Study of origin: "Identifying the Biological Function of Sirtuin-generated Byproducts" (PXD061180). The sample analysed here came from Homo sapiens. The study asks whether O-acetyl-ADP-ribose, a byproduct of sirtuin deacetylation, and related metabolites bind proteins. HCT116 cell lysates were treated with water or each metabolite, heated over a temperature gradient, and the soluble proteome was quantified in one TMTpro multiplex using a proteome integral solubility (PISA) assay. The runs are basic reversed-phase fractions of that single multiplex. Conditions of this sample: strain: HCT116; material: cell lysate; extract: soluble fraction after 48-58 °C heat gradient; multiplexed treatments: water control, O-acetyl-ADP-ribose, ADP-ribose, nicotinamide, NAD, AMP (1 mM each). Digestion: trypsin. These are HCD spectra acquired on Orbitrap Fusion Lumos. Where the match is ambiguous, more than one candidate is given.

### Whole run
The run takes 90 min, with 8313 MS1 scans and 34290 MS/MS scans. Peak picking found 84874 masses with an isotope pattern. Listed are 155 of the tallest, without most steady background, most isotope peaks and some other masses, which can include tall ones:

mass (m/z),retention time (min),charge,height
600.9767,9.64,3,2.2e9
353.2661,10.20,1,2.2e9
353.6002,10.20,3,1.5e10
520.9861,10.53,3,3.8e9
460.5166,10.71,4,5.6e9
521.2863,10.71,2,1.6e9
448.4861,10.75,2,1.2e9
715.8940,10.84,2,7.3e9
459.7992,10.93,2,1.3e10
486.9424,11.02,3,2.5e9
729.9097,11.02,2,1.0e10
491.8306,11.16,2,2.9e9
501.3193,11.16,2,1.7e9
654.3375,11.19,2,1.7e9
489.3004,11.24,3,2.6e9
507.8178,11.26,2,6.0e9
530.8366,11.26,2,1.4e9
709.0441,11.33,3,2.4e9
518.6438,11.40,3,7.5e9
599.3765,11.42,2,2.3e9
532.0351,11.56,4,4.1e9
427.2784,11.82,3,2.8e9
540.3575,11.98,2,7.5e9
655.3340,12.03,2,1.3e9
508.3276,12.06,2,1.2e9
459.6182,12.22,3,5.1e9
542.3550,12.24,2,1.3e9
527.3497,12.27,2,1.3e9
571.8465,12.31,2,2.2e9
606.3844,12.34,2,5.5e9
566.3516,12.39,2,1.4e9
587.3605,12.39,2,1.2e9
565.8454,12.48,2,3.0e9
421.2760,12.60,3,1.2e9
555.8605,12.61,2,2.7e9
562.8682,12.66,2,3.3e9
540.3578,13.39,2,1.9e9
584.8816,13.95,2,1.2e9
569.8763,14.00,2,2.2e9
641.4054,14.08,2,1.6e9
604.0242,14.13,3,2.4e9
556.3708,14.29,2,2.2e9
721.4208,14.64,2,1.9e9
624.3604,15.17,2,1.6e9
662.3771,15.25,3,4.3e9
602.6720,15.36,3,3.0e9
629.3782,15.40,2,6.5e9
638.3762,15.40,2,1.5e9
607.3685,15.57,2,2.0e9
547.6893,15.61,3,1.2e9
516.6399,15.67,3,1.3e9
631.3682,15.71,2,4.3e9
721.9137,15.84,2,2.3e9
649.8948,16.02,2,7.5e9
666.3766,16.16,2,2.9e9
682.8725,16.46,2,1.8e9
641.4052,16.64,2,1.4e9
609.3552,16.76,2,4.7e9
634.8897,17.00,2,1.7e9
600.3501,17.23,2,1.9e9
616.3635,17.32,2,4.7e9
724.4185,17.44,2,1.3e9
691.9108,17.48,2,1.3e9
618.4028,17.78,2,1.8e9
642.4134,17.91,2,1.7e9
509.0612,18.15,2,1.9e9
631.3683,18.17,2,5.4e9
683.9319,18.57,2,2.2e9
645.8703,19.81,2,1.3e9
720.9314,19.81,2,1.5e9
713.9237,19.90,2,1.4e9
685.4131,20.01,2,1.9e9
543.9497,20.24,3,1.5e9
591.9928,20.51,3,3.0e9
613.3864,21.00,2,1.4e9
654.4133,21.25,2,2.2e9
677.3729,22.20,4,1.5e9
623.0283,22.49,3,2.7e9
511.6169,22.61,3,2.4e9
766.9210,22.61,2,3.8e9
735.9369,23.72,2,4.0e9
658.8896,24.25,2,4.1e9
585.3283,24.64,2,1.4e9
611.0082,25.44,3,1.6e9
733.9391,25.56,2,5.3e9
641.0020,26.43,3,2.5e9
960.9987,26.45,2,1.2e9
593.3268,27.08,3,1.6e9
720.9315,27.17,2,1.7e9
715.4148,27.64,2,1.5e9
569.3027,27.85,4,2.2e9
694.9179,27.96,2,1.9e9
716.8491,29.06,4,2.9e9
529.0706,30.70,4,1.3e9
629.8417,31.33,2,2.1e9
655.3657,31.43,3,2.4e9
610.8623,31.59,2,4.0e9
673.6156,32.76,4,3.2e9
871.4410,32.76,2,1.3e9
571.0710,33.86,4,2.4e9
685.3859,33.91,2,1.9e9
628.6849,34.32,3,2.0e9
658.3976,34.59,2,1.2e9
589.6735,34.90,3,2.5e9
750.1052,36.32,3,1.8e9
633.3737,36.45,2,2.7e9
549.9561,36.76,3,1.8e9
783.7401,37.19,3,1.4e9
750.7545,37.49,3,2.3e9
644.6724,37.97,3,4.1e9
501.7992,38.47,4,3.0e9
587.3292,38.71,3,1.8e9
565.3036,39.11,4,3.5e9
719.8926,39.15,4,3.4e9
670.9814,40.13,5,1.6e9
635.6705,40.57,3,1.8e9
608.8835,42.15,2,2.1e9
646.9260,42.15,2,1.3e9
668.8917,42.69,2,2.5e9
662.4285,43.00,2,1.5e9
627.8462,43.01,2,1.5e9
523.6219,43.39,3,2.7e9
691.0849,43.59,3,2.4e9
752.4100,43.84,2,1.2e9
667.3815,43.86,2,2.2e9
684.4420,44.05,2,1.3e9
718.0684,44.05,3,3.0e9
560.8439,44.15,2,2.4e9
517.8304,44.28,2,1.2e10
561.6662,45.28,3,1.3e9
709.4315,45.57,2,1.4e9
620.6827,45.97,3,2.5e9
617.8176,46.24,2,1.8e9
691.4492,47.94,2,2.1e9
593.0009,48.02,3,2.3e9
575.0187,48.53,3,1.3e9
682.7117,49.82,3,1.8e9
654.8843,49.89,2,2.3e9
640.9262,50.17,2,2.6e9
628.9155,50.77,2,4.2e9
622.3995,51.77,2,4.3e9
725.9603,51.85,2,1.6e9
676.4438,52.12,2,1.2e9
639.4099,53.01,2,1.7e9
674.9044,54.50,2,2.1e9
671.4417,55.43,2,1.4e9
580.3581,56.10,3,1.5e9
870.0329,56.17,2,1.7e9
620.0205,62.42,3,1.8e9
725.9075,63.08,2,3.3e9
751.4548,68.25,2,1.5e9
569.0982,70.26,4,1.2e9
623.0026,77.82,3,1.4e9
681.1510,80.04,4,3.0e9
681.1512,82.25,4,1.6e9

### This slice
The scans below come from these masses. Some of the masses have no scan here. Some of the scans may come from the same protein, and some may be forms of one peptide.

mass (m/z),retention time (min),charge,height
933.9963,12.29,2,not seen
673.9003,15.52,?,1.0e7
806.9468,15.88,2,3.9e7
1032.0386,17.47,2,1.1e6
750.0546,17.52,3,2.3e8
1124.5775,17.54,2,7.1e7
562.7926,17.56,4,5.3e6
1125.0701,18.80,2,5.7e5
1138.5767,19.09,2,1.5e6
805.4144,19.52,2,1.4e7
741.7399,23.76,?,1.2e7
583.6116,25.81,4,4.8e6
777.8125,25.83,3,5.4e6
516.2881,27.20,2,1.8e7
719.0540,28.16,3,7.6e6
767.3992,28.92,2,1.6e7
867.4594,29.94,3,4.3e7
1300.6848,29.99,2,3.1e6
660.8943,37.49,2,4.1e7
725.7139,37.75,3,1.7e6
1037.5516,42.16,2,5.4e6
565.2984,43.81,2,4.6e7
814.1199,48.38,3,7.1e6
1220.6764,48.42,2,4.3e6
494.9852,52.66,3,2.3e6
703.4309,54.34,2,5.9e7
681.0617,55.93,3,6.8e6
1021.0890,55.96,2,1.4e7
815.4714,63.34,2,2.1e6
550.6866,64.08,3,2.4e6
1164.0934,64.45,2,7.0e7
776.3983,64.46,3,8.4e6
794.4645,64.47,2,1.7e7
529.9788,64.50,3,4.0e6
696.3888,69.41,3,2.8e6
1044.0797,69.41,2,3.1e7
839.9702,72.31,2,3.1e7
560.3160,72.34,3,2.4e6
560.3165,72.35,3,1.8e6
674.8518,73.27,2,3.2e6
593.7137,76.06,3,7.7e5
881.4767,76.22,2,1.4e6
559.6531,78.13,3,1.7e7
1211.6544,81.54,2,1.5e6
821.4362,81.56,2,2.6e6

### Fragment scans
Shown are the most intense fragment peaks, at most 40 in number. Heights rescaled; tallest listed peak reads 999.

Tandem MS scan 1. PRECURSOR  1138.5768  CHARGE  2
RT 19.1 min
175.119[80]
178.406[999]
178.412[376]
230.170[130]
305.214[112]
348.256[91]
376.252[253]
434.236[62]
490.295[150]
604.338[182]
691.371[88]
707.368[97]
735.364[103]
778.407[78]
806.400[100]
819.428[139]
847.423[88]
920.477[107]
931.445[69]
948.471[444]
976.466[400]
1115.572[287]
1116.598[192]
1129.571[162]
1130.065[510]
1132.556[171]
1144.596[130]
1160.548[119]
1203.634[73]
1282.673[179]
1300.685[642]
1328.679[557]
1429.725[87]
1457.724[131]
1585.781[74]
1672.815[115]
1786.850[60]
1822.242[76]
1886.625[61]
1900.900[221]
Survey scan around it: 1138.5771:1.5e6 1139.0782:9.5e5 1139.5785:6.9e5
What each peak is:
y1: 175.12
tag ion: 305.21
a1: 348.26
b1: 376.25
y4: 434.24
b2: 490.30
b3: 604.34
b4: 691.37
y7: 735.36
y8: 806.40
b5: 819.43
a6: 920.48
b6-NH3: 931.45
b6: 948.47
p-H2O++: 1129.57
p-NH3++: 1130.07
b8: 1132.56
y11: 1144.60
y13: 1328.68
y14: 1457.72
y15: 1585.78
y16: 1672.82
y17: 1786.85
y18: 1900.90
First choice: [TMTpro]-ANNSQEPSPQLASS[Formyl]VASTR (0.35); alternatively [TMTpro]-ANNSQEPSPQLAS[Formyl]SVASTR (0.35); alternatively [TMTpro]-ANNSQEPS[Formyl]PQLASSVASTR (0.05)
Same sequence; the site is what is uncertain.
Source protein: PDZ and LIM domain protein 5 (PDLIM5, Q96HC4), if the peptide is right

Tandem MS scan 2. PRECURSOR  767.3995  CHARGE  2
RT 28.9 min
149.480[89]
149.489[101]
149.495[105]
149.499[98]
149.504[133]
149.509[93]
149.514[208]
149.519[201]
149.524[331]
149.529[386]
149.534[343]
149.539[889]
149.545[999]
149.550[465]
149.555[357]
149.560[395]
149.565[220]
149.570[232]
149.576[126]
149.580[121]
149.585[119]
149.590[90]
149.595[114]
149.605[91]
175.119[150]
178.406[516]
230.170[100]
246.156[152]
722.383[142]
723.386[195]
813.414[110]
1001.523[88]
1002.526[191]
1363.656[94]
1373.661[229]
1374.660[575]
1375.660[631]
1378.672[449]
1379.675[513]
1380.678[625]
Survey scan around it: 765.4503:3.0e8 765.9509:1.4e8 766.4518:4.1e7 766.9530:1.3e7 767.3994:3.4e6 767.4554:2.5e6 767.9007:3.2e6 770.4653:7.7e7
What each peak is:
y1: 175.12
b6: 1001.52
First choice: [TMTpro]-NDAWLPGEATR (0.60)
Source protein: Trafficking protein particle complex subunit 12 (TRAPPC12, Q8WVT3), if the peptide is right

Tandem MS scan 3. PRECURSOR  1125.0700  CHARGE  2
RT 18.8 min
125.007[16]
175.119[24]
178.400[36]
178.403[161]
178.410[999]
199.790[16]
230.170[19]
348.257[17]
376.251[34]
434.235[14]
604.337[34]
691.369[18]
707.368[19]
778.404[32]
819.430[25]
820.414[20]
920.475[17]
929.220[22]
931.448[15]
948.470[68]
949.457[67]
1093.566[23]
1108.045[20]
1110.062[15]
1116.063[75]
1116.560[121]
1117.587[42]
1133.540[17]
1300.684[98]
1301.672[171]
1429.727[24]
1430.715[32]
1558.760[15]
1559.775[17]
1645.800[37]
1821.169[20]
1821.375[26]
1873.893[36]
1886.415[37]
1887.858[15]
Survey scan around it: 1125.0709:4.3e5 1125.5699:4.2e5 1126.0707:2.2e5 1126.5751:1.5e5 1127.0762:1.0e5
What each peak is:
y1: 175.12
a1: 348.26
b1: 376.25
y4: 434.24
b3: 604.34
b4: 691.37
y7: 707.37
y8: 778.40
b5: 819.43
a6: 920.48
b6-NH3: 931.45
b6: 948.47
p-H2O++: 1116.06
p-NH3++: 1116.56
y11: 1117.59
y13: 1301.67
y14: 1430.72
y15: 1558.76
y15 13C: 1559.78
y16: 1645.80
y18: 1873.89
First choice: [TMTpro]-ANNSQEPSPQ[Deamidated]LASSVASTR (0.55); alternatively [TMTpro]-ANNSQ[Deamidated]EPSPQLASSVASTR (0.40)
Same sequence; the site is what is uncertain.
Source protein: PDZ and LIM domain protein 5 (PDLIM5, Q96HC4)

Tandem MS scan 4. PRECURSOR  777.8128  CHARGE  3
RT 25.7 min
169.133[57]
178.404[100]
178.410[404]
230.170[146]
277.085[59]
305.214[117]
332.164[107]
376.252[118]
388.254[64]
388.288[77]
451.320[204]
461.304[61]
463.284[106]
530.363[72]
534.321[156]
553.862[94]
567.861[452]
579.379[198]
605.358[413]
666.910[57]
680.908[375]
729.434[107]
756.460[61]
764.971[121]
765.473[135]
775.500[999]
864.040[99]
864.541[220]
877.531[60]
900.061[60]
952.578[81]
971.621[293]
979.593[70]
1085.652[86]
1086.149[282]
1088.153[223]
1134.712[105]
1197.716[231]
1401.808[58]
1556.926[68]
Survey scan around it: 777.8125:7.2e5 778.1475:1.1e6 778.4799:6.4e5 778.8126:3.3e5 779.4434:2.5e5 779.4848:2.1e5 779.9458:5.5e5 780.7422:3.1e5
What each peak is:
tag ion: 305.21
b1: 376.25
y4++: 388.25
y1: 451.32
b2: 463.28
internal PK[TMTpro]: 530.36
b3: 534.32
b6++: 567.86
y2: 579.38
b4: 605.36
b8++: 680.91
b9++: 729.43
internal PK[TMTpro]PE: 756.46
y4: 775.50
y10++: 864.04
internal PK[TMTpro]PEPV: 952.58
y6: 971.62
b6: 1134.71
y8: 1197.72
b10: 1556.93
First choice: [TMTpro]-ASAAPK[TMTpro]PEPVPVQK[TMTpro] (0.99)
Source protein: PDZ and LIM domain protein 5 (PDLIM5, Q96HC4)

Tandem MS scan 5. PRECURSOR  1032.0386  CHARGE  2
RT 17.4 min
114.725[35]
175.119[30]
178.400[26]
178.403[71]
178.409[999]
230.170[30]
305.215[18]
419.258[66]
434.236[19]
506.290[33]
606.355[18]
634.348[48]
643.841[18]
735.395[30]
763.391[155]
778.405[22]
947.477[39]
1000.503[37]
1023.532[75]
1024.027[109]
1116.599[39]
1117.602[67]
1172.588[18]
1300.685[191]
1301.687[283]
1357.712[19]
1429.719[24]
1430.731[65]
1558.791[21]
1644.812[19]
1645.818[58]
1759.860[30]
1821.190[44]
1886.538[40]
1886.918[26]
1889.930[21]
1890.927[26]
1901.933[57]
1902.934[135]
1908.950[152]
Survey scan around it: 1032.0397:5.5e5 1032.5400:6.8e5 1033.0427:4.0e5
What each peak is:
y1: 175.12
tag ion: 305.22
b1: 419.26
y4: 434.24
b2: 506.29
a3: 606.36
b3: 634.35
a4: 735.40
b4: 763.39
y8: 778.41
b6: 947.48
p-NH3++: 1023.53
p-NH3++ 13C: 1024.03
y11: 1116.60
b8: 1172.59
y13: 1300.69
y13 13C: 1301.69
y14: 1429.72
y16: 1644.81
First choice: [TMTpro]-NSQEPSPQLASSVASTR (0.99)
Source protein: PDZ and LIM domain protein 5 (PDLIM5, Q96HC4)

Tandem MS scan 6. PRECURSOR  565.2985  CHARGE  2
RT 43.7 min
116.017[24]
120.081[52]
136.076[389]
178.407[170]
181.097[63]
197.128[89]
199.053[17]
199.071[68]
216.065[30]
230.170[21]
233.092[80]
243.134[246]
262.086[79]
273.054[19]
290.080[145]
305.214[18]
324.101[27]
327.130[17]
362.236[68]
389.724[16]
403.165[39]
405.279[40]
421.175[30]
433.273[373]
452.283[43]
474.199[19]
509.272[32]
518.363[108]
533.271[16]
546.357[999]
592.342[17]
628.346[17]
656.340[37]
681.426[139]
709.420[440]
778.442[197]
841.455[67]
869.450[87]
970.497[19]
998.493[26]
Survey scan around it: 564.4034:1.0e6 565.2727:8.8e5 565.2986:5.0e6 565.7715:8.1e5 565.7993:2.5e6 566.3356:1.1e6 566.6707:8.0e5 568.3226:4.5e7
What each peak is:
imm. Y: 136.08
y2-H2O: 243.13
internal C[Carbamidomethyl]E-CO: 262.09
internal C[Carbamidomethyl]E: 290.08
tag ion: 305.21
internal YC[Carbamidomethyl]: 324.10
b1: 362.24
y3-H2O: 403.17
a2: 405.28
y3: 421.18
b2: 433.27
a3: 518.36
b3: 546.36
a4: 681.43
b4: 709.42
a5: 841.46
b5: 869.45
a6: 970.50
b6: 998.49
First choice: [TMTpro]-GALYC[Carbamidomethyl]EL (0.99)
Source protein: PDZ and LIM domain protein 5 (PDLIM5, Q96HC4)

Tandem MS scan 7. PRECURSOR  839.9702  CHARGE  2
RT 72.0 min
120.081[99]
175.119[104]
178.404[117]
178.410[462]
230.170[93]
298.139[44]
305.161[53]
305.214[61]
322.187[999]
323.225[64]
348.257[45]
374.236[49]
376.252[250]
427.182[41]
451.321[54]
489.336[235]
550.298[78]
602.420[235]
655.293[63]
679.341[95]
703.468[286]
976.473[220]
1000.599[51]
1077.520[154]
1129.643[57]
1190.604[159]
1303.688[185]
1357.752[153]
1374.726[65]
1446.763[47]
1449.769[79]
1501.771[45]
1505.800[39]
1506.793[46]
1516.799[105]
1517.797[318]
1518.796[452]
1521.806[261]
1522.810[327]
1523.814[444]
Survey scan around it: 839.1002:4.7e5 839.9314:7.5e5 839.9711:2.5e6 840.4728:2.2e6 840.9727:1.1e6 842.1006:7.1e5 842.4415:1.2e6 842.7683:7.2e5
What each peak is:
imm. F: 120.08
y1: 175.12
internal PAE: 298.14
y2-NH3: 305.16
tag ion: 305.21
y2: 322.19
a1: 348.26
b1: 376.25
internal PAEE: 427.18
b2: 489.34
y4: 550.30
b3: 602.42
internal PAEELD: 655.29
y5: 679.34
b4: 703.47
y8: 976.47
b7: 1000.60
y9: 1077.52
b8: 1129.64
y10: 1190.60
y11: 1303.69
b10: 1357.75
First choice: [TMTpro]-ALITPAEELDFR (0.99)
Source protein: Protein diaphanous homolog 1 (DIAPH1, O60610)

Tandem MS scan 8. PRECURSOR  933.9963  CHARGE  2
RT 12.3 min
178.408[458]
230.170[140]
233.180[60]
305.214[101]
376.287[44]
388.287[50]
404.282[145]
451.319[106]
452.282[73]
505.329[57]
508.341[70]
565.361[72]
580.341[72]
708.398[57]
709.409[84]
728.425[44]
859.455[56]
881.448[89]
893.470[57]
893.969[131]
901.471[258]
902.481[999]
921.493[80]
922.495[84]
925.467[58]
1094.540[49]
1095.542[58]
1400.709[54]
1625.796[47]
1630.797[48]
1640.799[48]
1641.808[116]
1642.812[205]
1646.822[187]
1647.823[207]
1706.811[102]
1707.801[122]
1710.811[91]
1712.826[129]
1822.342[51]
What each peak is:
tag ion: 305.21
a1: 376.29
b1: 404.28
y1: 451.32
b2: 505.33
y2: 565.36
y3: 728.43
b6: 921.49
b6 13C: 922.50
First choice: [TMTpro]-VTSTNNM[Oxidation]AYNK[TMTpro] (0.90)
Source protein: PDZ and LIM domain protein 5 (PDLIM5, Q96HC4)

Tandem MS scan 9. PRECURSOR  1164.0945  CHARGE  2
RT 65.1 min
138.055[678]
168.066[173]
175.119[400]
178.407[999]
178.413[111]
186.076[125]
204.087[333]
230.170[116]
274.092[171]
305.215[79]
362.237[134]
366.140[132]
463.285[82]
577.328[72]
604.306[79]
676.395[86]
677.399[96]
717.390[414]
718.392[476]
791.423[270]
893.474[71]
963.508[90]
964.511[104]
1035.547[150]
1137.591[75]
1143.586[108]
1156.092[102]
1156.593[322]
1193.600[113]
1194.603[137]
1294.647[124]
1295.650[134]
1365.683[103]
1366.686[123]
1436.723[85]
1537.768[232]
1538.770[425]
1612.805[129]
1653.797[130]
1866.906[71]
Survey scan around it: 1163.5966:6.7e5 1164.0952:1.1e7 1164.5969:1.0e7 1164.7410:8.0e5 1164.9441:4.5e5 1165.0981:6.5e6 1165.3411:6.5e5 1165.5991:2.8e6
What each peak is:
y1: 175.12
tag ion: 305.22
b1: 362.24
b2: 463.29
b4: 577.33
y5: 604.31
b5: 676.40
y6: 717.39
b6: 791.42
b8: 963.51
b8 13C: 964.51
First choice: [TMTpro]-GTGGVDTAATGGVFDISNLDR (0.90)
Source protein: Creatine kinase U-type, mitochondrial (CKMT1A, P12532)

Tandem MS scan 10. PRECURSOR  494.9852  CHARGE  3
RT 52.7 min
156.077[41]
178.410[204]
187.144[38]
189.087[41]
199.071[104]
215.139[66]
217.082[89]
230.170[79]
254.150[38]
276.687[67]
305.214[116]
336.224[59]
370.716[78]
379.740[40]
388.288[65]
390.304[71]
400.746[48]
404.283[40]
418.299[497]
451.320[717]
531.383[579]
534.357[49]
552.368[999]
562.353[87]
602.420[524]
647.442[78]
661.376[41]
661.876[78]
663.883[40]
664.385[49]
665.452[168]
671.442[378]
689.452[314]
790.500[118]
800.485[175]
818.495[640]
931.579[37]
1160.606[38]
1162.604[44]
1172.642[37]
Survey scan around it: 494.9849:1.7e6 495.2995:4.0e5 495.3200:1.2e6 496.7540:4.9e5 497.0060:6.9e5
What each peak is:
internal LT-CO: 187.14
internal SE-CO: 189.09
internal SE-H2O: 199.07
internal LT: 215.14
internal SE: 217.08
y2++: 276.69
tag ion: 305.21
a1: 390.30
b1: 418.30
y1: 451.32
b2: 531.38
y2-H2O: 534.36
y2: 552.37
b3: 602.42
y3-H2O: 647.44
y3: 665.45
b4-H2O: 671.44
b4: 689.45
a5: 790.50
b5-H2O: 800.49
b5: 818.50
b6: 931.58
First choice: [TMTpro]-LLASELTK[TMTpro] (0.99)
Source protein: Protein diaphanous homolog 1 (DIAPH1, O60610)

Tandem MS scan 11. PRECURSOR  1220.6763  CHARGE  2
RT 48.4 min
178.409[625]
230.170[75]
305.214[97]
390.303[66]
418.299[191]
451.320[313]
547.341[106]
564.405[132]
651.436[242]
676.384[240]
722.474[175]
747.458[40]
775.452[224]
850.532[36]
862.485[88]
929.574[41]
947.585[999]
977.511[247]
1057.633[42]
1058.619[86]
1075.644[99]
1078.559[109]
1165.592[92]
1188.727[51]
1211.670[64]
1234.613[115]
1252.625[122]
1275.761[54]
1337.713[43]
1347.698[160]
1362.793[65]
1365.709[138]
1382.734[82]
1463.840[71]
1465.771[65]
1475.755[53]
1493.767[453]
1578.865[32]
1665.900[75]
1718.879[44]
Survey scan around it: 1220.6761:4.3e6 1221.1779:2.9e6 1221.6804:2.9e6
What each peak is:
tag ion: 305.21
a1: 390.30
b1: 418.30
y1: 451.32
b2: 547.34
y2: 564.41
y3: 651.44
b3: 676.38
y4: 722.47
a4: 747.46
b4: 775.45
y5: 850.53
b5: 862.49
y6-H2O: 929.57
y6: 947.59
b6: 977.51
y7-H2O: 1057.63
y7-NH3: 1058.62
y7: 1075.64
b7: 1078.56
b8: 1165.59
y8: 1188.73
p-H2O++: 1211.67
b9-H2O: 1234.61
b9: 1252.63
y9: 1275.76
a10: 1337.71
b10-H2O: 1347.70
y10: 1362.79
b10: 1365.71
y11: 1463.84
a11: 1465.77
b11-H2O: 1475.76
b11: 1493.77
y12: 1578.87
y13: 1665.90
b13: 1718.88
First choice: [TMTpro]-IEEVSDTSSLQPQASLK[TMTpro] (0.99)
Source protein: RNA polymerase II-associated protein 3 (RPAP3, Q9H6T3)

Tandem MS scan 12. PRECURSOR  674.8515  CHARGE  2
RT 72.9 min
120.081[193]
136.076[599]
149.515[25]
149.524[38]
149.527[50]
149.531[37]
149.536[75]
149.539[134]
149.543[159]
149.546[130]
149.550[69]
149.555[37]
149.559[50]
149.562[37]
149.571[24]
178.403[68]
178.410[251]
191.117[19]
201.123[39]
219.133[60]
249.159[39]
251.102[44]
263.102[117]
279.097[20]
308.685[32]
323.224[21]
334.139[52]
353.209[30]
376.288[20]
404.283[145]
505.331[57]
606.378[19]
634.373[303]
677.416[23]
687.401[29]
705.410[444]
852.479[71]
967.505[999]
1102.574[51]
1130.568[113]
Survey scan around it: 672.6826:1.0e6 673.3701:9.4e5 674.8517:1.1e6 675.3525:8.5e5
What each peak is:
imm. F: 120.08
imm. Y: 136.08
y2-H2O: 201.12
y2: 219.13
internal DY-CO: 251.10
internal FD: 263.10
internal DY: 279.10
internal AFD: 334.14
a1: 376.29
b1: 404.28
b2: 505.33
a3: 606.38
b3: 634.37
a4: 677.42
b4-H2O: 687.40
b4: 705.41
b5: 852.48
b6: 967.51
a7: 1102.57
b7: 1130.57
First choice: [TMTpro]-VTEAFDYLS (0.99)
Source protein: Fanconi anemia group I protein (FANCI, Q9NVI1)

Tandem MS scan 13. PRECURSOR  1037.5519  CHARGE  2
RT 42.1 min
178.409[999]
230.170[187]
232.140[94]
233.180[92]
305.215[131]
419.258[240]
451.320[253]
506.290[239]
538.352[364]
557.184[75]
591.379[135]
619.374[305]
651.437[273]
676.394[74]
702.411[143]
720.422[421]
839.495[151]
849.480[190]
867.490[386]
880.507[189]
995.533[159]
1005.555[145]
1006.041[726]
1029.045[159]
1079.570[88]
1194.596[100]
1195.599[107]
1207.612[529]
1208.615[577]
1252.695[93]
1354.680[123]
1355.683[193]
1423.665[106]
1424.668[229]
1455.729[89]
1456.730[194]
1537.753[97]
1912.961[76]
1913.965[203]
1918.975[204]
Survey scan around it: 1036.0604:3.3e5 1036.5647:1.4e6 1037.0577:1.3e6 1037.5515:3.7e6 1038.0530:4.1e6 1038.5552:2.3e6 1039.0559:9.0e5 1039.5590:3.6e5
What each peak is:
tag ion: 305.22
b1: 419.26
y1: 451.32
b2: 506.29
y2: 538.35
internal PDDND: 557.18
a3: 591.38
b3: 619.37
y3: 651.44
b4-H2O: 702.41
b4: 720.42
a5: 839.50
b5-H2O: 849.48
b5: 867.49
y5: 880.51
y6: 995.53
p-NH3++: 1029.05
b7: 1079.57
b8: 1194.60
b8 13C: 1195.60
y8: 1207.61
y8 13C: 1208.62
y9: 1354.68
y9 13C: 1355.68
b10: 1423.67
y10: 1455.73
First choice: [TMTpro]-NSLTFPDDNDISK[TMTpro] (0.99)
Source protein: Rho-associated protein kinase 1 (ROCK1, Q13464)

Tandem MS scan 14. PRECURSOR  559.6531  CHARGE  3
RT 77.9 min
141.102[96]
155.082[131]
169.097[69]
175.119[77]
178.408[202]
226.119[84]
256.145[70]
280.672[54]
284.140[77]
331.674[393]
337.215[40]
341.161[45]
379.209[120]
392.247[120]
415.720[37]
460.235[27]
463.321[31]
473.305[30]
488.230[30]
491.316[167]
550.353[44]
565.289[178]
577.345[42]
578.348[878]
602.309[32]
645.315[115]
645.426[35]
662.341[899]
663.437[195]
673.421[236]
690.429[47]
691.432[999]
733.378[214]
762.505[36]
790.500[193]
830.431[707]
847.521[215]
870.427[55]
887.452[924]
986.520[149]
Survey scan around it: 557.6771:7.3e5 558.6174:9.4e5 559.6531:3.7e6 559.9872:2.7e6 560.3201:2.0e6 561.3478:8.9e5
What each peak is:
internal PA-CO: 141.10
internal GP: 155.08
internal PA: 169.10
y1: 175.12
internal GPA: 226.12
internal PW-CO: 256.15
internal PW: 284.14
y5++: 331.67
internal PWG: 341.16
y3: 379.21
b1: 392.25
y7++: 415.72
a2: 463.32
b2-H2O: 473.31
internal PWGF: 488.23
b2: 491.32
a3: 550.35
y4: 565.29
b3: 578.35
y5-NH3: 645.32
y5: 662.34
a4: 663.44
b4-H2O: 673.42
b4: 691.43
y6: 733.38
a5: 762.51
b5: 790.50
y7: 830.43
b6: 847.52
y8-NH3: 870.43
y8: 887.45
y9: 986.52
First choice: [TMTpro]-SVSLVGPAPWGFR (0.99)
Source protein: PDZ and LIM domain protein 5 (PDLIM5, Q96HC4)

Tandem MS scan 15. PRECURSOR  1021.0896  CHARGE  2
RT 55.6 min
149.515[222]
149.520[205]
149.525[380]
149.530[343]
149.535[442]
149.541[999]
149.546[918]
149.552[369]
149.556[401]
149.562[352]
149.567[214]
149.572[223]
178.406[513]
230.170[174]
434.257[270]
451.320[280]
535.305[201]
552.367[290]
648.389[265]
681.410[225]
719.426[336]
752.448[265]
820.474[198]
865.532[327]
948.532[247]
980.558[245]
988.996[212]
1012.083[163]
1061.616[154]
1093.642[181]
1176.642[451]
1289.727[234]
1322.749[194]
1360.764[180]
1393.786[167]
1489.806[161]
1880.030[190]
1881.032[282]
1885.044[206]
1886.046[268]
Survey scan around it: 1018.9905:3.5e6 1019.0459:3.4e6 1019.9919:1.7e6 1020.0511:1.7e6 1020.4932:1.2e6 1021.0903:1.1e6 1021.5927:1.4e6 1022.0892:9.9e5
What each peak is:
b1: 434.26
y1: 451.32
b2: 535.31
y2: 552.37
b3: 648.39
y3: 681.41
b4: 719.43
y4: 752.45
b5: 820.47
y5: 865.53
b6: 948.53
y6: 980.56
p-H2O++: 1012.08
b7: 1061.62
y7: 1093.64
b8: 1176.64
b9: 1289.73
y9: 1322.75
b10: 1360.76
y10: 1393.79
b11: 1489.81
First choice: [TMTpro]-ETLATQLDLAETK[TMTpro] (0.99)
Source protein: Rho-associated protein kinase 1 (ROCK1, Q13464)

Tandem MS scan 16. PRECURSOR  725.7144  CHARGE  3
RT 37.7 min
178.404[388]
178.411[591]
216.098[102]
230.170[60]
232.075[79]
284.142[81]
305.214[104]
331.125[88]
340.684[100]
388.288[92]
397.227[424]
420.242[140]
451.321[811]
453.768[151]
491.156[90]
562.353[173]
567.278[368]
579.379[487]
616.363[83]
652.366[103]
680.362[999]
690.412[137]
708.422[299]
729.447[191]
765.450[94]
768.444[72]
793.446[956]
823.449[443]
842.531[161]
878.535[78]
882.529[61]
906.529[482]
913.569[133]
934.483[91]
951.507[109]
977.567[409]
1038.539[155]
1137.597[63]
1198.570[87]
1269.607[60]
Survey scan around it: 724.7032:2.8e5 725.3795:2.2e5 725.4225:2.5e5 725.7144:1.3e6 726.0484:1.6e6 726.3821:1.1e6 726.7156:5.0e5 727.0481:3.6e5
What each peak is:
internal SQ: 216.10
internal AC[Carbamidomethyl]: 232.08
tag ion: 305.21
internal SQD: 331.13
b1: 420.24
y1: 451.32
internal C[Carbamidomethyl]SQD: 491.16
y2-NH3: 562.35
b2: 567.28
y2: 579.38
b3-CH4SO: 616.36
a3: 652.37
b3: 680.36
y3-H2O: 690.41
y3: 708.42
b4-CH4SO: 729.45
a4: 765.45
b4: 793.45
y4: 823.45
b5-CH4SO: 842.53
a5: 878.54
b5: 906.53
b6-CH4SO: 913.57
y5-NH3: 934.48
y5: 951.51
b6: 977.57
y6: 1038.54
b7: 1137.60
y7: 1198.57
y8: 1269.61
First choice: [TMTpro]-DM[Oxidation]LLLAC[Carbamidomethyl]SQDEQK[TMTpro] (0.99)
Source protein: Rho-associated protein kinase 1 (ROCK1, Q13464)

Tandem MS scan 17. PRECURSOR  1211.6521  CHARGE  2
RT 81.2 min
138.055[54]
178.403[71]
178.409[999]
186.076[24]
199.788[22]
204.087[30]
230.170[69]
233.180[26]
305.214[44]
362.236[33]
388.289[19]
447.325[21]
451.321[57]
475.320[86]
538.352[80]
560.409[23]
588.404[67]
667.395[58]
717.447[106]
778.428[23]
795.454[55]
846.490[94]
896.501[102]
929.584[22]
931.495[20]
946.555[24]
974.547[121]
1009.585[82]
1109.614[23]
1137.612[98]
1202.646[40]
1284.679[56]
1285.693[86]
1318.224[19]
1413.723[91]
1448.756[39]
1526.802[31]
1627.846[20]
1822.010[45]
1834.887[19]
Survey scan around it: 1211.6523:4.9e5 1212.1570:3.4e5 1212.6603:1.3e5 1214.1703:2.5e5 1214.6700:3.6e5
What each peak is:
tag ion: 305.21
b1: 362.24
a2: 447.33
y1: 451.32
b2: 475.32
y2: 538.35
a3: 560.41
b3: 588.40
y3: 667.40
b4: 717.45
y4-NH3: 778.43
y4: 795.45
b5: 846.49
y5: 896.50
a6: 946.56
b6: 974.55
y6: 1009.59
a7: 1109.61
b7: 1137.61
p-H2O++: 1202.65
b8: 1284.68
y8: 1285.69
b9: 1413.72
y9: 1448.76
b10: 1526.80
b11: 1627.85
First choice: [TMTpro]-GLLEEQYFELTQESK[TMTpro] (0.99)
Source protein: Rho-associated protein kinase 1 (ROCK1, Q13464)

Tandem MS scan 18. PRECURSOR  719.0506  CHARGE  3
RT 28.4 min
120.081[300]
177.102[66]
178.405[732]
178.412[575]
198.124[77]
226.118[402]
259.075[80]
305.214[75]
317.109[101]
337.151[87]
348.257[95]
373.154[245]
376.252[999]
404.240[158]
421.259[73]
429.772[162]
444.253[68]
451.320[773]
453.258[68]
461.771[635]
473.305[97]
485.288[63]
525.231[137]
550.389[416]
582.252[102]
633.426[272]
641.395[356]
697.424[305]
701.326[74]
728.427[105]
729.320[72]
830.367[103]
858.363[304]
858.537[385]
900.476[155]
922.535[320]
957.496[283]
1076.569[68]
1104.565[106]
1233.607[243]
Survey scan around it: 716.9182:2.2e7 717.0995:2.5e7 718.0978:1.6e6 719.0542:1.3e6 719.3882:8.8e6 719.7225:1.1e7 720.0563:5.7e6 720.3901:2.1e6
What each peak is:
imm. F: 120.08
internal PQ-CO: 198.12
internal PQ: 226.12
tag ion: 305.21
internal SGDG: 317.11
a1: 348.26
internal PQM[Oxidation]: 373.15
b1: 376.25
y5-CH4SO++: 429.77
y1: 451.32
y5-NH3++: 453.26
y5++: 461.77
b2: 473.31
internal PPASGD: 525.23
y2: 550.39
y3-CH4SO: 633.43
b4: 641.40
y3: 697.42
b5: 728.43
y5-CH4SO: 858.54
b7: 900.48
y5: 922.54
b8: 957.50
a9: 1076.57
b9: 1104.57
b10: 1233.61
First choice: [TMTpro]-APPASGDGFEPQM[Oxidation]VK[TMTpro] (0.99)
Source protein: Trafficking protein particle complex subunit 12 (TRAPPC12, Q8WVT3)

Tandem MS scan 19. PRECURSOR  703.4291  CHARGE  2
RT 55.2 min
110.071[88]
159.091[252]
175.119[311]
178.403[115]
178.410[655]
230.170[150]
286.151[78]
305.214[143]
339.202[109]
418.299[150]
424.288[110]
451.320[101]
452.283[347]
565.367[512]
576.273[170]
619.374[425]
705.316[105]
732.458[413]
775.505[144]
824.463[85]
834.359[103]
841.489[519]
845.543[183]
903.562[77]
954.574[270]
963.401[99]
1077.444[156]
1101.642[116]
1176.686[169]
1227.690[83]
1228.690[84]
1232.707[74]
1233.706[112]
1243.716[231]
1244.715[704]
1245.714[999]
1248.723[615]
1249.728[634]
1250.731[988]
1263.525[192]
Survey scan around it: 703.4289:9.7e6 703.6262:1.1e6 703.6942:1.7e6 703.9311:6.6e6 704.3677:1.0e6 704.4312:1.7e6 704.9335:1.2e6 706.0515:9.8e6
What each peak is:
y1: 175.12
y2-NH3: 286.15
tag ion: 305.21
internal PLQ: 339.20
a1: 424.29
b1: 452.28
b2: 565.37
b4: 775.51
y7-NH3: 824.46
y7: 841.49
b5: 903.56
y8: 954.57
First choice: [TMTpro]-FLPLQTVQR (0.99)
Source protein: Fanconi anemia group I protein (FANCI, Q9NVI1)

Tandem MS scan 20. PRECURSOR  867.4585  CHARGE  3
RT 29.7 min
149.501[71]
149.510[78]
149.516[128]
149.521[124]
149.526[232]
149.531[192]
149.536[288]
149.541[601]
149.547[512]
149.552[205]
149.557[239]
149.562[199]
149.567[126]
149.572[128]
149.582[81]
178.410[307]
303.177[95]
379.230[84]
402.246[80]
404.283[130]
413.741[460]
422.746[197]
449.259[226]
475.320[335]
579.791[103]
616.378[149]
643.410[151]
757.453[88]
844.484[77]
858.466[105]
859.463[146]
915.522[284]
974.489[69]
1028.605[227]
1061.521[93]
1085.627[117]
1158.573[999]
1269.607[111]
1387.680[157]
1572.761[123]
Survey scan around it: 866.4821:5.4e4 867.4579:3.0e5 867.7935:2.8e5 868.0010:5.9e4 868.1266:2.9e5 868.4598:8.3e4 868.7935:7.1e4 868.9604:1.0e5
What each peak is:
y2: 303.18
y3: 402.25
b1: 404.28
b2: 475.32
y10++: 579.79
y5: 616.38
b4: 643.41
b5: 757.45
b6: 844.48
y7: 859.46
b7: 915.52
y8: 974.49
b8: 1028.61
y9: 1061.52
b9: 1085.63
y10: 1158.57
y11-NH3: 1269.61
y12: 1387.68
y14: 1572.76
First choice: [TMTpro]-VAPANSALGQTQPSDQDTLVQR (0.99)
Source protein: PDZ and LIM domain protein 5 (PDLIM5, Q96HC4)

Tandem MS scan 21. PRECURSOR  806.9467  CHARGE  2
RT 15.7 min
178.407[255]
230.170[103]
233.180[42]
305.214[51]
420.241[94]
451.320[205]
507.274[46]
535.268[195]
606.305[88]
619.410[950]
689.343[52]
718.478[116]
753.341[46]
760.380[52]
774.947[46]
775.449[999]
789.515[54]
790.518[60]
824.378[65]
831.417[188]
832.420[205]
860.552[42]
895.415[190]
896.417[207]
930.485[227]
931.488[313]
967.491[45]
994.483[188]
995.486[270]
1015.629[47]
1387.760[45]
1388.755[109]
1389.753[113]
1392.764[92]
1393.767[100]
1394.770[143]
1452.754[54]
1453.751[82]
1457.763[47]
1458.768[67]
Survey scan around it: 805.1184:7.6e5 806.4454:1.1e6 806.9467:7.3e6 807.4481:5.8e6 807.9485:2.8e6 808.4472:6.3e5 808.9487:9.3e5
What each peak is:
tag ion: 305.21
b1: 420.24
y1: 451.32
a2: 507.27
b2: 535.27
b3: 606.31
y3: 619.41
b4-CH4SO: 689.34
y4: 718.48
b4: 753.34
b5-CH4SO: 760.38
p-CH4SO++: 774.95
y5: 789.52
b5: 824.38
b6-CH4SO: 831.42
y6: 860.55
b6: 895.42
b6 13C: 896.42
b7-CH4SO: 930.49
b7: 994.48
First choice: [TMTpro]-DDAM[Oxidation]AAVPAK[TMTpro] (0.99)
Source protein: Protein diaphanous homolog 1 (DIAPH1, O60610)

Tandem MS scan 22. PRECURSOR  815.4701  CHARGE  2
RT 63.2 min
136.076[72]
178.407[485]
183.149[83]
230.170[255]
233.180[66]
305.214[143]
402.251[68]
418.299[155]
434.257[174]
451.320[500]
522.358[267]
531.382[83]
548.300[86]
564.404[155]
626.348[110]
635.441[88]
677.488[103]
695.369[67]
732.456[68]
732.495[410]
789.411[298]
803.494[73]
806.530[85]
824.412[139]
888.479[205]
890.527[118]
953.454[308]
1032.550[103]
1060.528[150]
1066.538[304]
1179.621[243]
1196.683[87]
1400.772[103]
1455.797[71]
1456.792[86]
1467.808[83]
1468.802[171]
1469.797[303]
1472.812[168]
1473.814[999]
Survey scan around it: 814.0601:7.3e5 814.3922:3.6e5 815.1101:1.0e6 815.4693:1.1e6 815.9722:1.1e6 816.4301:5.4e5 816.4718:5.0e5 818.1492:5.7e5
What each peak is:
tag ion: 305.21
b1: 434.26
y1: 451.32
b2: 548.30
y2: 564.40
y3: 677.49
b3: 695.37
y4: 806.53
b4: 824.41
b5: 953.45
b6: 1066.54
b7: 1179.62
y7: 1196.68
First choice: [TMTpro]-ENFEELLK[TMTpro] (0.99)
Source protein: Cellular retinoic acid-binding protein 2 (CRABP2, P29373)

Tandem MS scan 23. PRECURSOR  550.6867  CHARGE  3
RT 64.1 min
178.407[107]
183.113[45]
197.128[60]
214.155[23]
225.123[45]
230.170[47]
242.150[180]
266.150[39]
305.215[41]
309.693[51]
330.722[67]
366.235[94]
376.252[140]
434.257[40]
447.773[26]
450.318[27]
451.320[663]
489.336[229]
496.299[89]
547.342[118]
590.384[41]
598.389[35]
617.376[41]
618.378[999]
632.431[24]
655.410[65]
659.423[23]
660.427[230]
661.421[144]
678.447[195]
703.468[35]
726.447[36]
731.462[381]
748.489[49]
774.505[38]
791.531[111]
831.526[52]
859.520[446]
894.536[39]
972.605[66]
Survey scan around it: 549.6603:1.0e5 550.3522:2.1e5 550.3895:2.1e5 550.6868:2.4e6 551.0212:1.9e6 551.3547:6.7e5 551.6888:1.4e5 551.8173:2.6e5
What each peak is:
internal LQ-CO: 214.16
internal LQ: 242.15
tag ion: 305.22
b1: 376.25
y1: 451.32
b2: 489.34
a3: 590.38
b3: 618.38
y3-NH3: 661.42
y3: 678.45
a4: 703.47
b4: 731.46
y4-NH3: 774.51
y4: 791.53
a5: 831.53
b5: 859.52
b6: 972.61
First choice: [TMTpro]-AIELQLQVK[TMTpro] (0.99)
Source protein: RNA polymerase II-associated protein 3 (RPAP3, Q9H6T3)

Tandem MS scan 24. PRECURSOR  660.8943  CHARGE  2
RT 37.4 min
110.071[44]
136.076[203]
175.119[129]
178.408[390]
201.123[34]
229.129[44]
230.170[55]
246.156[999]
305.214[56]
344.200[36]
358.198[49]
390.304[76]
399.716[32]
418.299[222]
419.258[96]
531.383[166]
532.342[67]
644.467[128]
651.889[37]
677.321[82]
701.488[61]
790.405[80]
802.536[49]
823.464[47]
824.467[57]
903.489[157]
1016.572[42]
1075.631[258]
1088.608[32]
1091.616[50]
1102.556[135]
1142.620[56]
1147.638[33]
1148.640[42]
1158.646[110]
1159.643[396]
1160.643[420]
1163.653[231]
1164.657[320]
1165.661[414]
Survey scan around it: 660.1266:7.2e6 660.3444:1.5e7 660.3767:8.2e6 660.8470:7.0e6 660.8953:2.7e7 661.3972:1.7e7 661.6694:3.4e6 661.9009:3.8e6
What each peak is:
y1: 175.12
y2-NH3: 229.13
y2: 246.16
tag ion: 305.21
a1: 390.30
b1: 418.30
b2: 531.38
b3: 644.47
p-H2O++: 651.89
y7: 677.32
b4: 701.49
y8: 790.41
b5: 802.54
y9: 903.49
b8: 1075.63
First choice: [TMTpro]-LLLGTGTDAR (0.99)
Source protein: Tumor necrosis factor receptor superfamily member 18 (TNFRSF18, Q9Y5U5)

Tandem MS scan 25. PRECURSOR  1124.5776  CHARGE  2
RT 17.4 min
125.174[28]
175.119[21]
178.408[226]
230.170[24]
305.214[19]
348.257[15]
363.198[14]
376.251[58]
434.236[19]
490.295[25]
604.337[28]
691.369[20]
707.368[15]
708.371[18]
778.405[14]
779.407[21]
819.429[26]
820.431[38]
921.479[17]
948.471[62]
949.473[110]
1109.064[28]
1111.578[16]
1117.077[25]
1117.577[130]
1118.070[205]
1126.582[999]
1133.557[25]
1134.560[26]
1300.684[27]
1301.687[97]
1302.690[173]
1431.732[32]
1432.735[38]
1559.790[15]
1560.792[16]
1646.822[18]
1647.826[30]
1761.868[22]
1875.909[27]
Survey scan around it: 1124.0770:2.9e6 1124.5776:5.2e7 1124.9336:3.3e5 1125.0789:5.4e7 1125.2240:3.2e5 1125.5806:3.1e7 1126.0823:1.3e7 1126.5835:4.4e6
Against scan 5, the neutral mass is about 185.08 Da heavier. The peaks in common include scan 5's y1, y4, y8 and y13. Shifted by that mass: scan 5's b1 to 604.34 (b3 here), b2 to 691.37 (b4 here), b3 to 819.43 (b5 here), b4 to 948.47 (b6 here).
What each peak is:
y1: 175.12
tag ion: 305.21
a1: 348.26
y3: 363.20
b1: 376.25
y4: 434.24
b2: 490.30
b3: 604.34
b4: 691.37
y7: 707.37
y8: 778.41
b5: 819.43
b6: 948.47
y13: 1300.68
First choice: [TMTpro]-ANNSQEPSPQLASSVASTR (0.90)
Source protein: PDZ and LIM domain protein 5 (PDLIM5, Q96HC4)

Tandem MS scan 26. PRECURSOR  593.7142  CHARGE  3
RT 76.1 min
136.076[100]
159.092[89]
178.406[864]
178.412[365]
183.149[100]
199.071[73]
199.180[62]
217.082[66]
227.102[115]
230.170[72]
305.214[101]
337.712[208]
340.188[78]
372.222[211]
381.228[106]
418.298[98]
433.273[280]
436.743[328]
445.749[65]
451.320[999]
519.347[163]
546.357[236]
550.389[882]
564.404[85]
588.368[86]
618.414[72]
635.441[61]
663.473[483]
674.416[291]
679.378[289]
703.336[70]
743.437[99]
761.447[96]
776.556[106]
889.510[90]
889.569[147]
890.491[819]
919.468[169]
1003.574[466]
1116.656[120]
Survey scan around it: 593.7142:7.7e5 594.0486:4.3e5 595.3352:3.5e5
What each peak is:
internal SE-H2O: 199.07
internal SE: 217.08
tag ion: 305.21
b1: 433.27
y1: 451.32
b2: 546.36
y2: 550.39
y3: 663.47
b3: 674.42
b4-H2O: 743.44
b4: 761.45
y4: 776.56
b5: 890.49
b6: 1003.57
b7: 1116.66
First choice: [TMTpro]-QLQSELLLVK[TMTpro] (0.99)
Source protein: Pericentrin (PCNT, O95613)

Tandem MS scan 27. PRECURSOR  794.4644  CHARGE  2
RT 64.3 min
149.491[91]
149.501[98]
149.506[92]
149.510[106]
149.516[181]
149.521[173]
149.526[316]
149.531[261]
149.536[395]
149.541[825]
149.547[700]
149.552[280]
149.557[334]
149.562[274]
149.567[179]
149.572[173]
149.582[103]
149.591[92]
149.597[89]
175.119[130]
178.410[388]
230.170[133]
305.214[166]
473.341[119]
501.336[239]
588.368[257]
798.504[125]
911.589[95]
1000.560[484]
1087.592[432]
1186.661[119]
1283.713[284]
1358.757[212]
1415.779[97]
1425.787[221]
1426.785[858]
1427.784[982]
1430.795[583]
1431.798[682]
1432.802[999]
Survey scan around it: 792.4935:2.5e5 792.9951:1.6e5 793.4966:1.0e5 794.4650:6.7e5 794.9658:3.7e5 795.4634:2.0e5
What each peak is:
y1: 175.12
tag ion: 305.21
a2: 473.34
b2: 501.34
b3: 588.37
b5: 798.50
b6: 911.59
y10: 1000.56
y11: 1087.59
y12: 1186.66
First choice: [TMTpro]-PVSPLLTAAGMAR (0.99)
Source protein: Creatine kinase U-type, mitochondrial (CKMT1A, P12532)

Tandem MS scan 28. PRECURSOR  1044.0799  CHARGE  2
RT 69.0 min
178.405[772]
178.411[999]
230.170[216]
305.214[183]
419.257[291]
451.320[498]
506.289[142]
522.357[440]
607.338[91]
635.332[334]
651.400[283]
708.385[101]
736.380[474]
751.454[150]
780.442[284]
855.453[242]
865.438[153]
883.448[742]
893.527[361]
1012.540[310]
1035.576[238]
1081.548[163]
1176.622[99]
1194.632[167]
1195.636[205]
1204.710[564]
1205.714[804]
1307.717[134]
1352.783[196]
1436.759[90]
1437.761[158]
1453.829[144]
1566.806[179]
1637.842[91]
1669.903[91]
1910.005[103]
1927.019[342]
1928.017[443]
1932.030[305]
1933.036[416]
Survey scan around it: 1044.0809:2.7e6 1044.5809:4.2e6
What each peak is:
tag ion: 305.21
b1: 419.26
y1: 451.32
b2: 506.29
y2: 522.36
a3: 607.34
b3: 635.33
y3: 651.40
a4: 708.39
b4: 736.38
y4: 780.44
a5: 855.45
b5-H2O: 865.44
b5: 883.45
y5: 893.53
p-NH3++: 1035.58
b7: 1081.55
b8-H2O: 1176.62
b8: 1194.63
b8 13C: 1195.64
y8: 1204.71
y8 13C: 1205.71
b9: 1307.72
b10: 1436.76
First choice: [TMTpro]-NSETFPTILEEAK[TMTpro] (0.99)
Source protein: Protein diaphanous homolog 1 (DIAPH1, O60610)

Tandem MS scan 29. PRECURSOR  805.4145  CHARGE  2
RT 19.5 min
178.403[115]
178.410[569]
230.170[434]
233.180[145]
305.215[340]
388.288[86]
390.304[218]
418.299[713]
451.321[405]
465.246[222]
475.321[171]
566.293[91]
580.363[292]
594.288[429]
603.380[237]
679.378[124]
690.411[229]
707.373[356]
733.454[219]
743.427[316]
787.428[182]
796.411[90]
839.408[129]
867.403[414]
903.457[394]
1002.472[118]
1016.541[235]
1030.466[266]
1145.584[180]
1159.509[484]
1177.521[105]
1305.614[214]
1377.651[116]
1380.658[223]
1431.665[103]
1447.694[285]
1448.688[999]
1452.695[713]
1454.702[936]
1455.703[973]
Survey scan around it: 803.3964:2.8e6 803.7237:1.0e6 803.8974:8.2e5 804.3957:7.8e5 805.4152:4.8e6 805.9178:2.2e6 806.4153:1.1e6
What each peak is:
tag ion: 305.22
y1: 451.32
b1: 465.25
a2: 566.29
y2: 580.36
b2: 594.29
a3: 679.38
b3: 707.37
y3: 743.43
p-H2O++: 796.41
a4: 839.41
b4: 867.40
y4: 903.46
a5: 1002.47
y5: 1016.54
b5: 1030.47
y6: 1145.58
b6: 1159.51
First choice: [TMTpro]-C[Carbamidomethyl]ELC[Carbamidomethyl]YEK[TMTpro] (0.99)
Source protein: PDZ and LIM domain protein 5 (PDLIM5, Q96HC4)

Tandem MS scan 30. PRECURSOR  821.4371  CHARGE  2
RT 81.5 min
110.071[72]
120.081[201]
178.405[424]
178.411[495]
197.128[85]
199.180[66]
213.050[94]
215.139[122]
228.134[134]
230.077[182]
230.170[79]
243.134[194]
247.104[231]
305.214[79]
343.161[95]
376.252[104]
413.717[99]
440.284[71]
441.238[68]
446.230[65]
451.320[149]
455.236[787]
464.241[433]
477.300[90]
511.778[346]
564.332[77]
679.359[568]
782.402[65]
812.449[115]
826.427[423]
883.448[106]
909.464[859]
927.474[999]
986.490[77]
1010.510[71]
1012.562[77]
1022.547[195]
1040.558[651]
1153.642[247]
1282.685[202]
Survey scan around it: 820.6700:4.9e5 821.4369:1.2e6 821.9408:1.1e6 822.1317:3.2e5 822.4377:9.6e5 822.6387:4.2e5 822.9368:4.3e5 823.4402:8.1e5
What each peak is: none made
First choice: unidentified

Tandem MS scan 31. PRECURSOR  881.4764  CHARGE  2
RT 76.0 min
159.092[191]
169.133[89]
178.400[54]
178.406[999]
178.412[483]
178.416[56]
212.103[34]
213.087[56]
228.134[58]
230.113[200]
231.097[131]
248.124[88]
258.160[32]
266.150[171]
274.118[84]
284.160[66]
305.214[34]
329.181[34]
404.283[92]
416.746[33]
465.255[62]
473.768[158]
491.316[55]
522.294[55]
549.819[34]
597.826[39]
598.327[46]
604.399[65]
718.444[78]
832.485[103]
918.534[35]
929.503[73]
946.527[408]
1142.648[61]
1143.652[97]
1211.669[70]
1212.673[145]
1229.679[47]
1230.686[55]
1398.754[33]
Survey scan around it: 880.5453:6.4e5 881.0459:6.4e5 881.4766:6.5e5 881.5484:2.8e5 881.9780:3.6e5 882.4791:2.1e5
What each peak is:
imm. W: 159.09
y2-H2O: 230.11
y2-NH3: 231.10
y2: 248.12
internal PVS-H2O: 266.15
internal PVS: 284.16
tag ion: 305.21
y3-H2O: 329.18
b1: 404.28
b2: 491.32
b3: 604.40
b4: 718.44
b5: 832.49
a6: 918.53
b6-NH3: 929.50
b6: 946.53
b8: 1142.65
b9-H2O: 1211.67
b9: 1229.68
b9 13C: 1230.69
First choice: [TMTpro]-VSLNNNPVSWVQT (0.99)
Source protein: Protein diaphanous homolog 1 (DIAPH1, O60610)

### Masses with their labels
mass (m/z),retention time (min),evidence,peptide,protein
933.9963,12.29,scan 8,[TMTpro]-VTSTNNM[Oxidation]AYNK[TMTpro],PDLIM5
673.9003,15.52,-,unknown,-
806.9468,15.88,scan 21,[TMTpro]-DDAM[Oxidation]AAVPAK[TMTpro],DIAPH1
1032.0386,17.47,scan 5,[TMTpro]-NSQEPSPQLASSVASTR,PDLIM5
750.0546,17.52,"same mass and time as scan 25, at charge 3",[TMTpro]-ANNSQEPSPQLASSVASTR,PDLIM5
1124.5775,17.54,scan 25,[TMTpro]-ANNSQEPSPQLASSVASTR,PDLIM5
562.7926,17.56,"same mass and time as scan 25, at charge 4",[TMTpro]-ANNSQEPSPQLASSVASTR,PDLIM5
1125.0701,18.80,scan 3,[TMTpro]-ANNSQEPSPQ[Deamidated]LASSVASTR (site uncertain),PDLIM5
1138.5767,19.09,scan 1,[TMTpro]-ANNSQEPSPQLASS[Formyl]VASTR (only a guess),"PDLIM5, if the peptide is right"
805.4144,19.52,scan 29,[TMTpro]-C[Carbamidomethyl]ELC[Carbamidomethyl]YEK[TMTpro],PDLIM5
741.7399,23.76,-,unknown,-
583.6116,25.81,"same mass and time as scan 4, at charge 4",[TMTpro]-ASAAPK[TMTpro]PEPVPVQK[TMTpro],PDLIM5
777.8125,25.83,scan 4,[TMTpro]-ASAAPK[TMTpro]PEPVPVQK[TMTpro],PDLIM5
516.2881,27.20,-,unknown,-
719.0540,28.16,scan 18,[TMTpro]-APPASGDGFEPQM[Oxidation]VK[TMTpro],TRAPPC12
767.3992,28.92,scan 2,[TMTpro]-NDAWLPGEATR (uncertain),"TRAPPC12, if the peptide is right"
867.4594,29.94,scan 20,[TMTpro]-VAPANSALGQTQPSDQDTLVQR,PDLIM5
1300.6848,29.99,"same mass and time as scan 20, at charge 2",[TMTpro]-VAPANSALGQTQPSDQDTLVQR,PDLIM5
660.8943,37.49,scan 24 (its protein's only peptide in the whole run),[TMTpro]-LLLGTGTDAR,TNFRSF18 (rests on one peptide)
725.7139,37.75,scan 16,[TMTpro]-DM[Oxidation]LLLAC[Carbamidomethyl]SQDEQK[TMTpro],ROCK1
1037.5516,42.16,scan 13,[TMTpro]-NSLTFPDDNDISK[TMTpro],ROCK1
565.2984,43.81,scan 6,[TMTpro]-GALYC[Carbamidomethyl]EL,PDLIM5
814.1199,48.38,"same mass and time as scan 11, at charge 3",[TMTpro]-IEEVSDTSSLQPQASLK[TMTpro],RPAP3
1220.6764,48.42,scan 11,[TMTpro]-IEEVSDTSSLQPQASLK[TMTpro],RPAP3
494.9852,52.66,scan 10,[TMTpro]-LLASELTK[TMTpro],DIAPH1
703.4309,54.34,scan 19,[TMTpro]-FLPLQTVQR,FANCI
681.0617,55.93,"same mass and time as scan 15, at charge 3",[TMTpro]-ETLATQLDLAETK[TMTpro],ROCK1
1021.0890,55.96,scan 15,[TMTpro]-ETLATQLDLAETK[TMTpro],ROCK1
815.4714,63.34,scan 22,[TMTpro]-ENFEELLK[TMTpro],CRABP2
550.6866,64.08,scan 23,[TMTpro]-AIELQLQVK[TMTpro],RPAP3
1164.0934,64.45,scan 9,[TMTpro]-GTGGVDTAATGGVFDISNLDR,CKMT1A
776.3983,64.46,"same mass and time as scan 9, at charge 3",[TMTpro]-GTGGVDTAATGGVFDISNLDR,CKMT1A
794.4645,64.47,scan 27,[TMTpro]-PVSPLLTAAGMAR,CKMT1A
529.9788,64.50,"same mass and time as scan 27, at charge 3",[TMTpro]-PVSPLLTAAGMAR,CKMT1A
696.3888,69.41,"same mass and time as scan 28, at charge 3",[TMTpro]-NSETFPTILEEAK[TMTpro],DIAPH1
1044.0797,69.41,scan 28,[TMTpro]-NSETFPTILEEAK[TMTpro],DIAPH1
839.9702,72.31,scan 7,[TMTpro]-ALITPAEELDFR,DIAPH1
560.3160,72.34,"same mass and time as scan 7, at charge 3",[TMTpro]-ALITPAEELDFR,DIAPH1
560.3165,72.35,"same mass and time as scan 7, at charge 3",[TMTpro]-ALITPAEELDFR,DIAPH1
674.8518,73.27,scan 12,[TMTpro]-VTEAFDYLS,FANCI
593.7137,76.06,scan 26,[TMTpro]-QLQSELLLVK[TMTpro],PCNT
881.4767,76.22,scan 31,[TMTpro]-VSLNNNPVSWVQT,DIAPH1
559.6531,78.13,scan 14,[TMTpro]-SVSLVGPAPWGFR,PDLIM5
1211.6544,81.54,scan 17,[TMTpro]-GLLEEQYFELTQESK[TMTpro],ROCK1
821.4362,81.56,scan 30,unknown,-

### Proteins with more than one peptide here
- Scans 3, 4, 5, 6, 8, 14, 20, 25 and 29: 8 peptides of PDZ and LIM domain protein 5 (PDLIM5, Q96HC4). These scans cover residues 5-17, 84-97, 117-127, 306-324, 386-407 and 463-473 of its 596 residues. Scan 1 may belong here too.
- Scans 7, 10, 21, 28 and 31: 5 peptides of Protein diaphanous homolog 1 (DIAPH1, O60610). These scans cover residues 170-182, 320-331, 1232-1249 and 1253-1265 of its 1272 residues.
- Scans 9 and 27: 2 peptides of Creatine kinase U-type, mitochondrial (CKMT1A, P12532). These scans cover residues 230-242 and 354-374 of its 417 residues.
- Scans 11 and 23: 2 peptides of RNA polymerase II-associated protein 3 (RPAP3, Q9H6T3). These scans cover residues 7-15 and 499-515 of its 665 residues.
- Scans 12 and 19: 2 peptides of Fanconi anemia group I protein (FANCI, Q9NVI1). These scans cover residues 481-498 of its 1328 residues.
- Scans 13, 15, 16 and 17: 4 peptides of Rho-associated protein kinase 1 (ROCK1, Q13464). These scans cover residues 295-307, 886-898, 907-921 and 1294-1306 of its 1354 residues.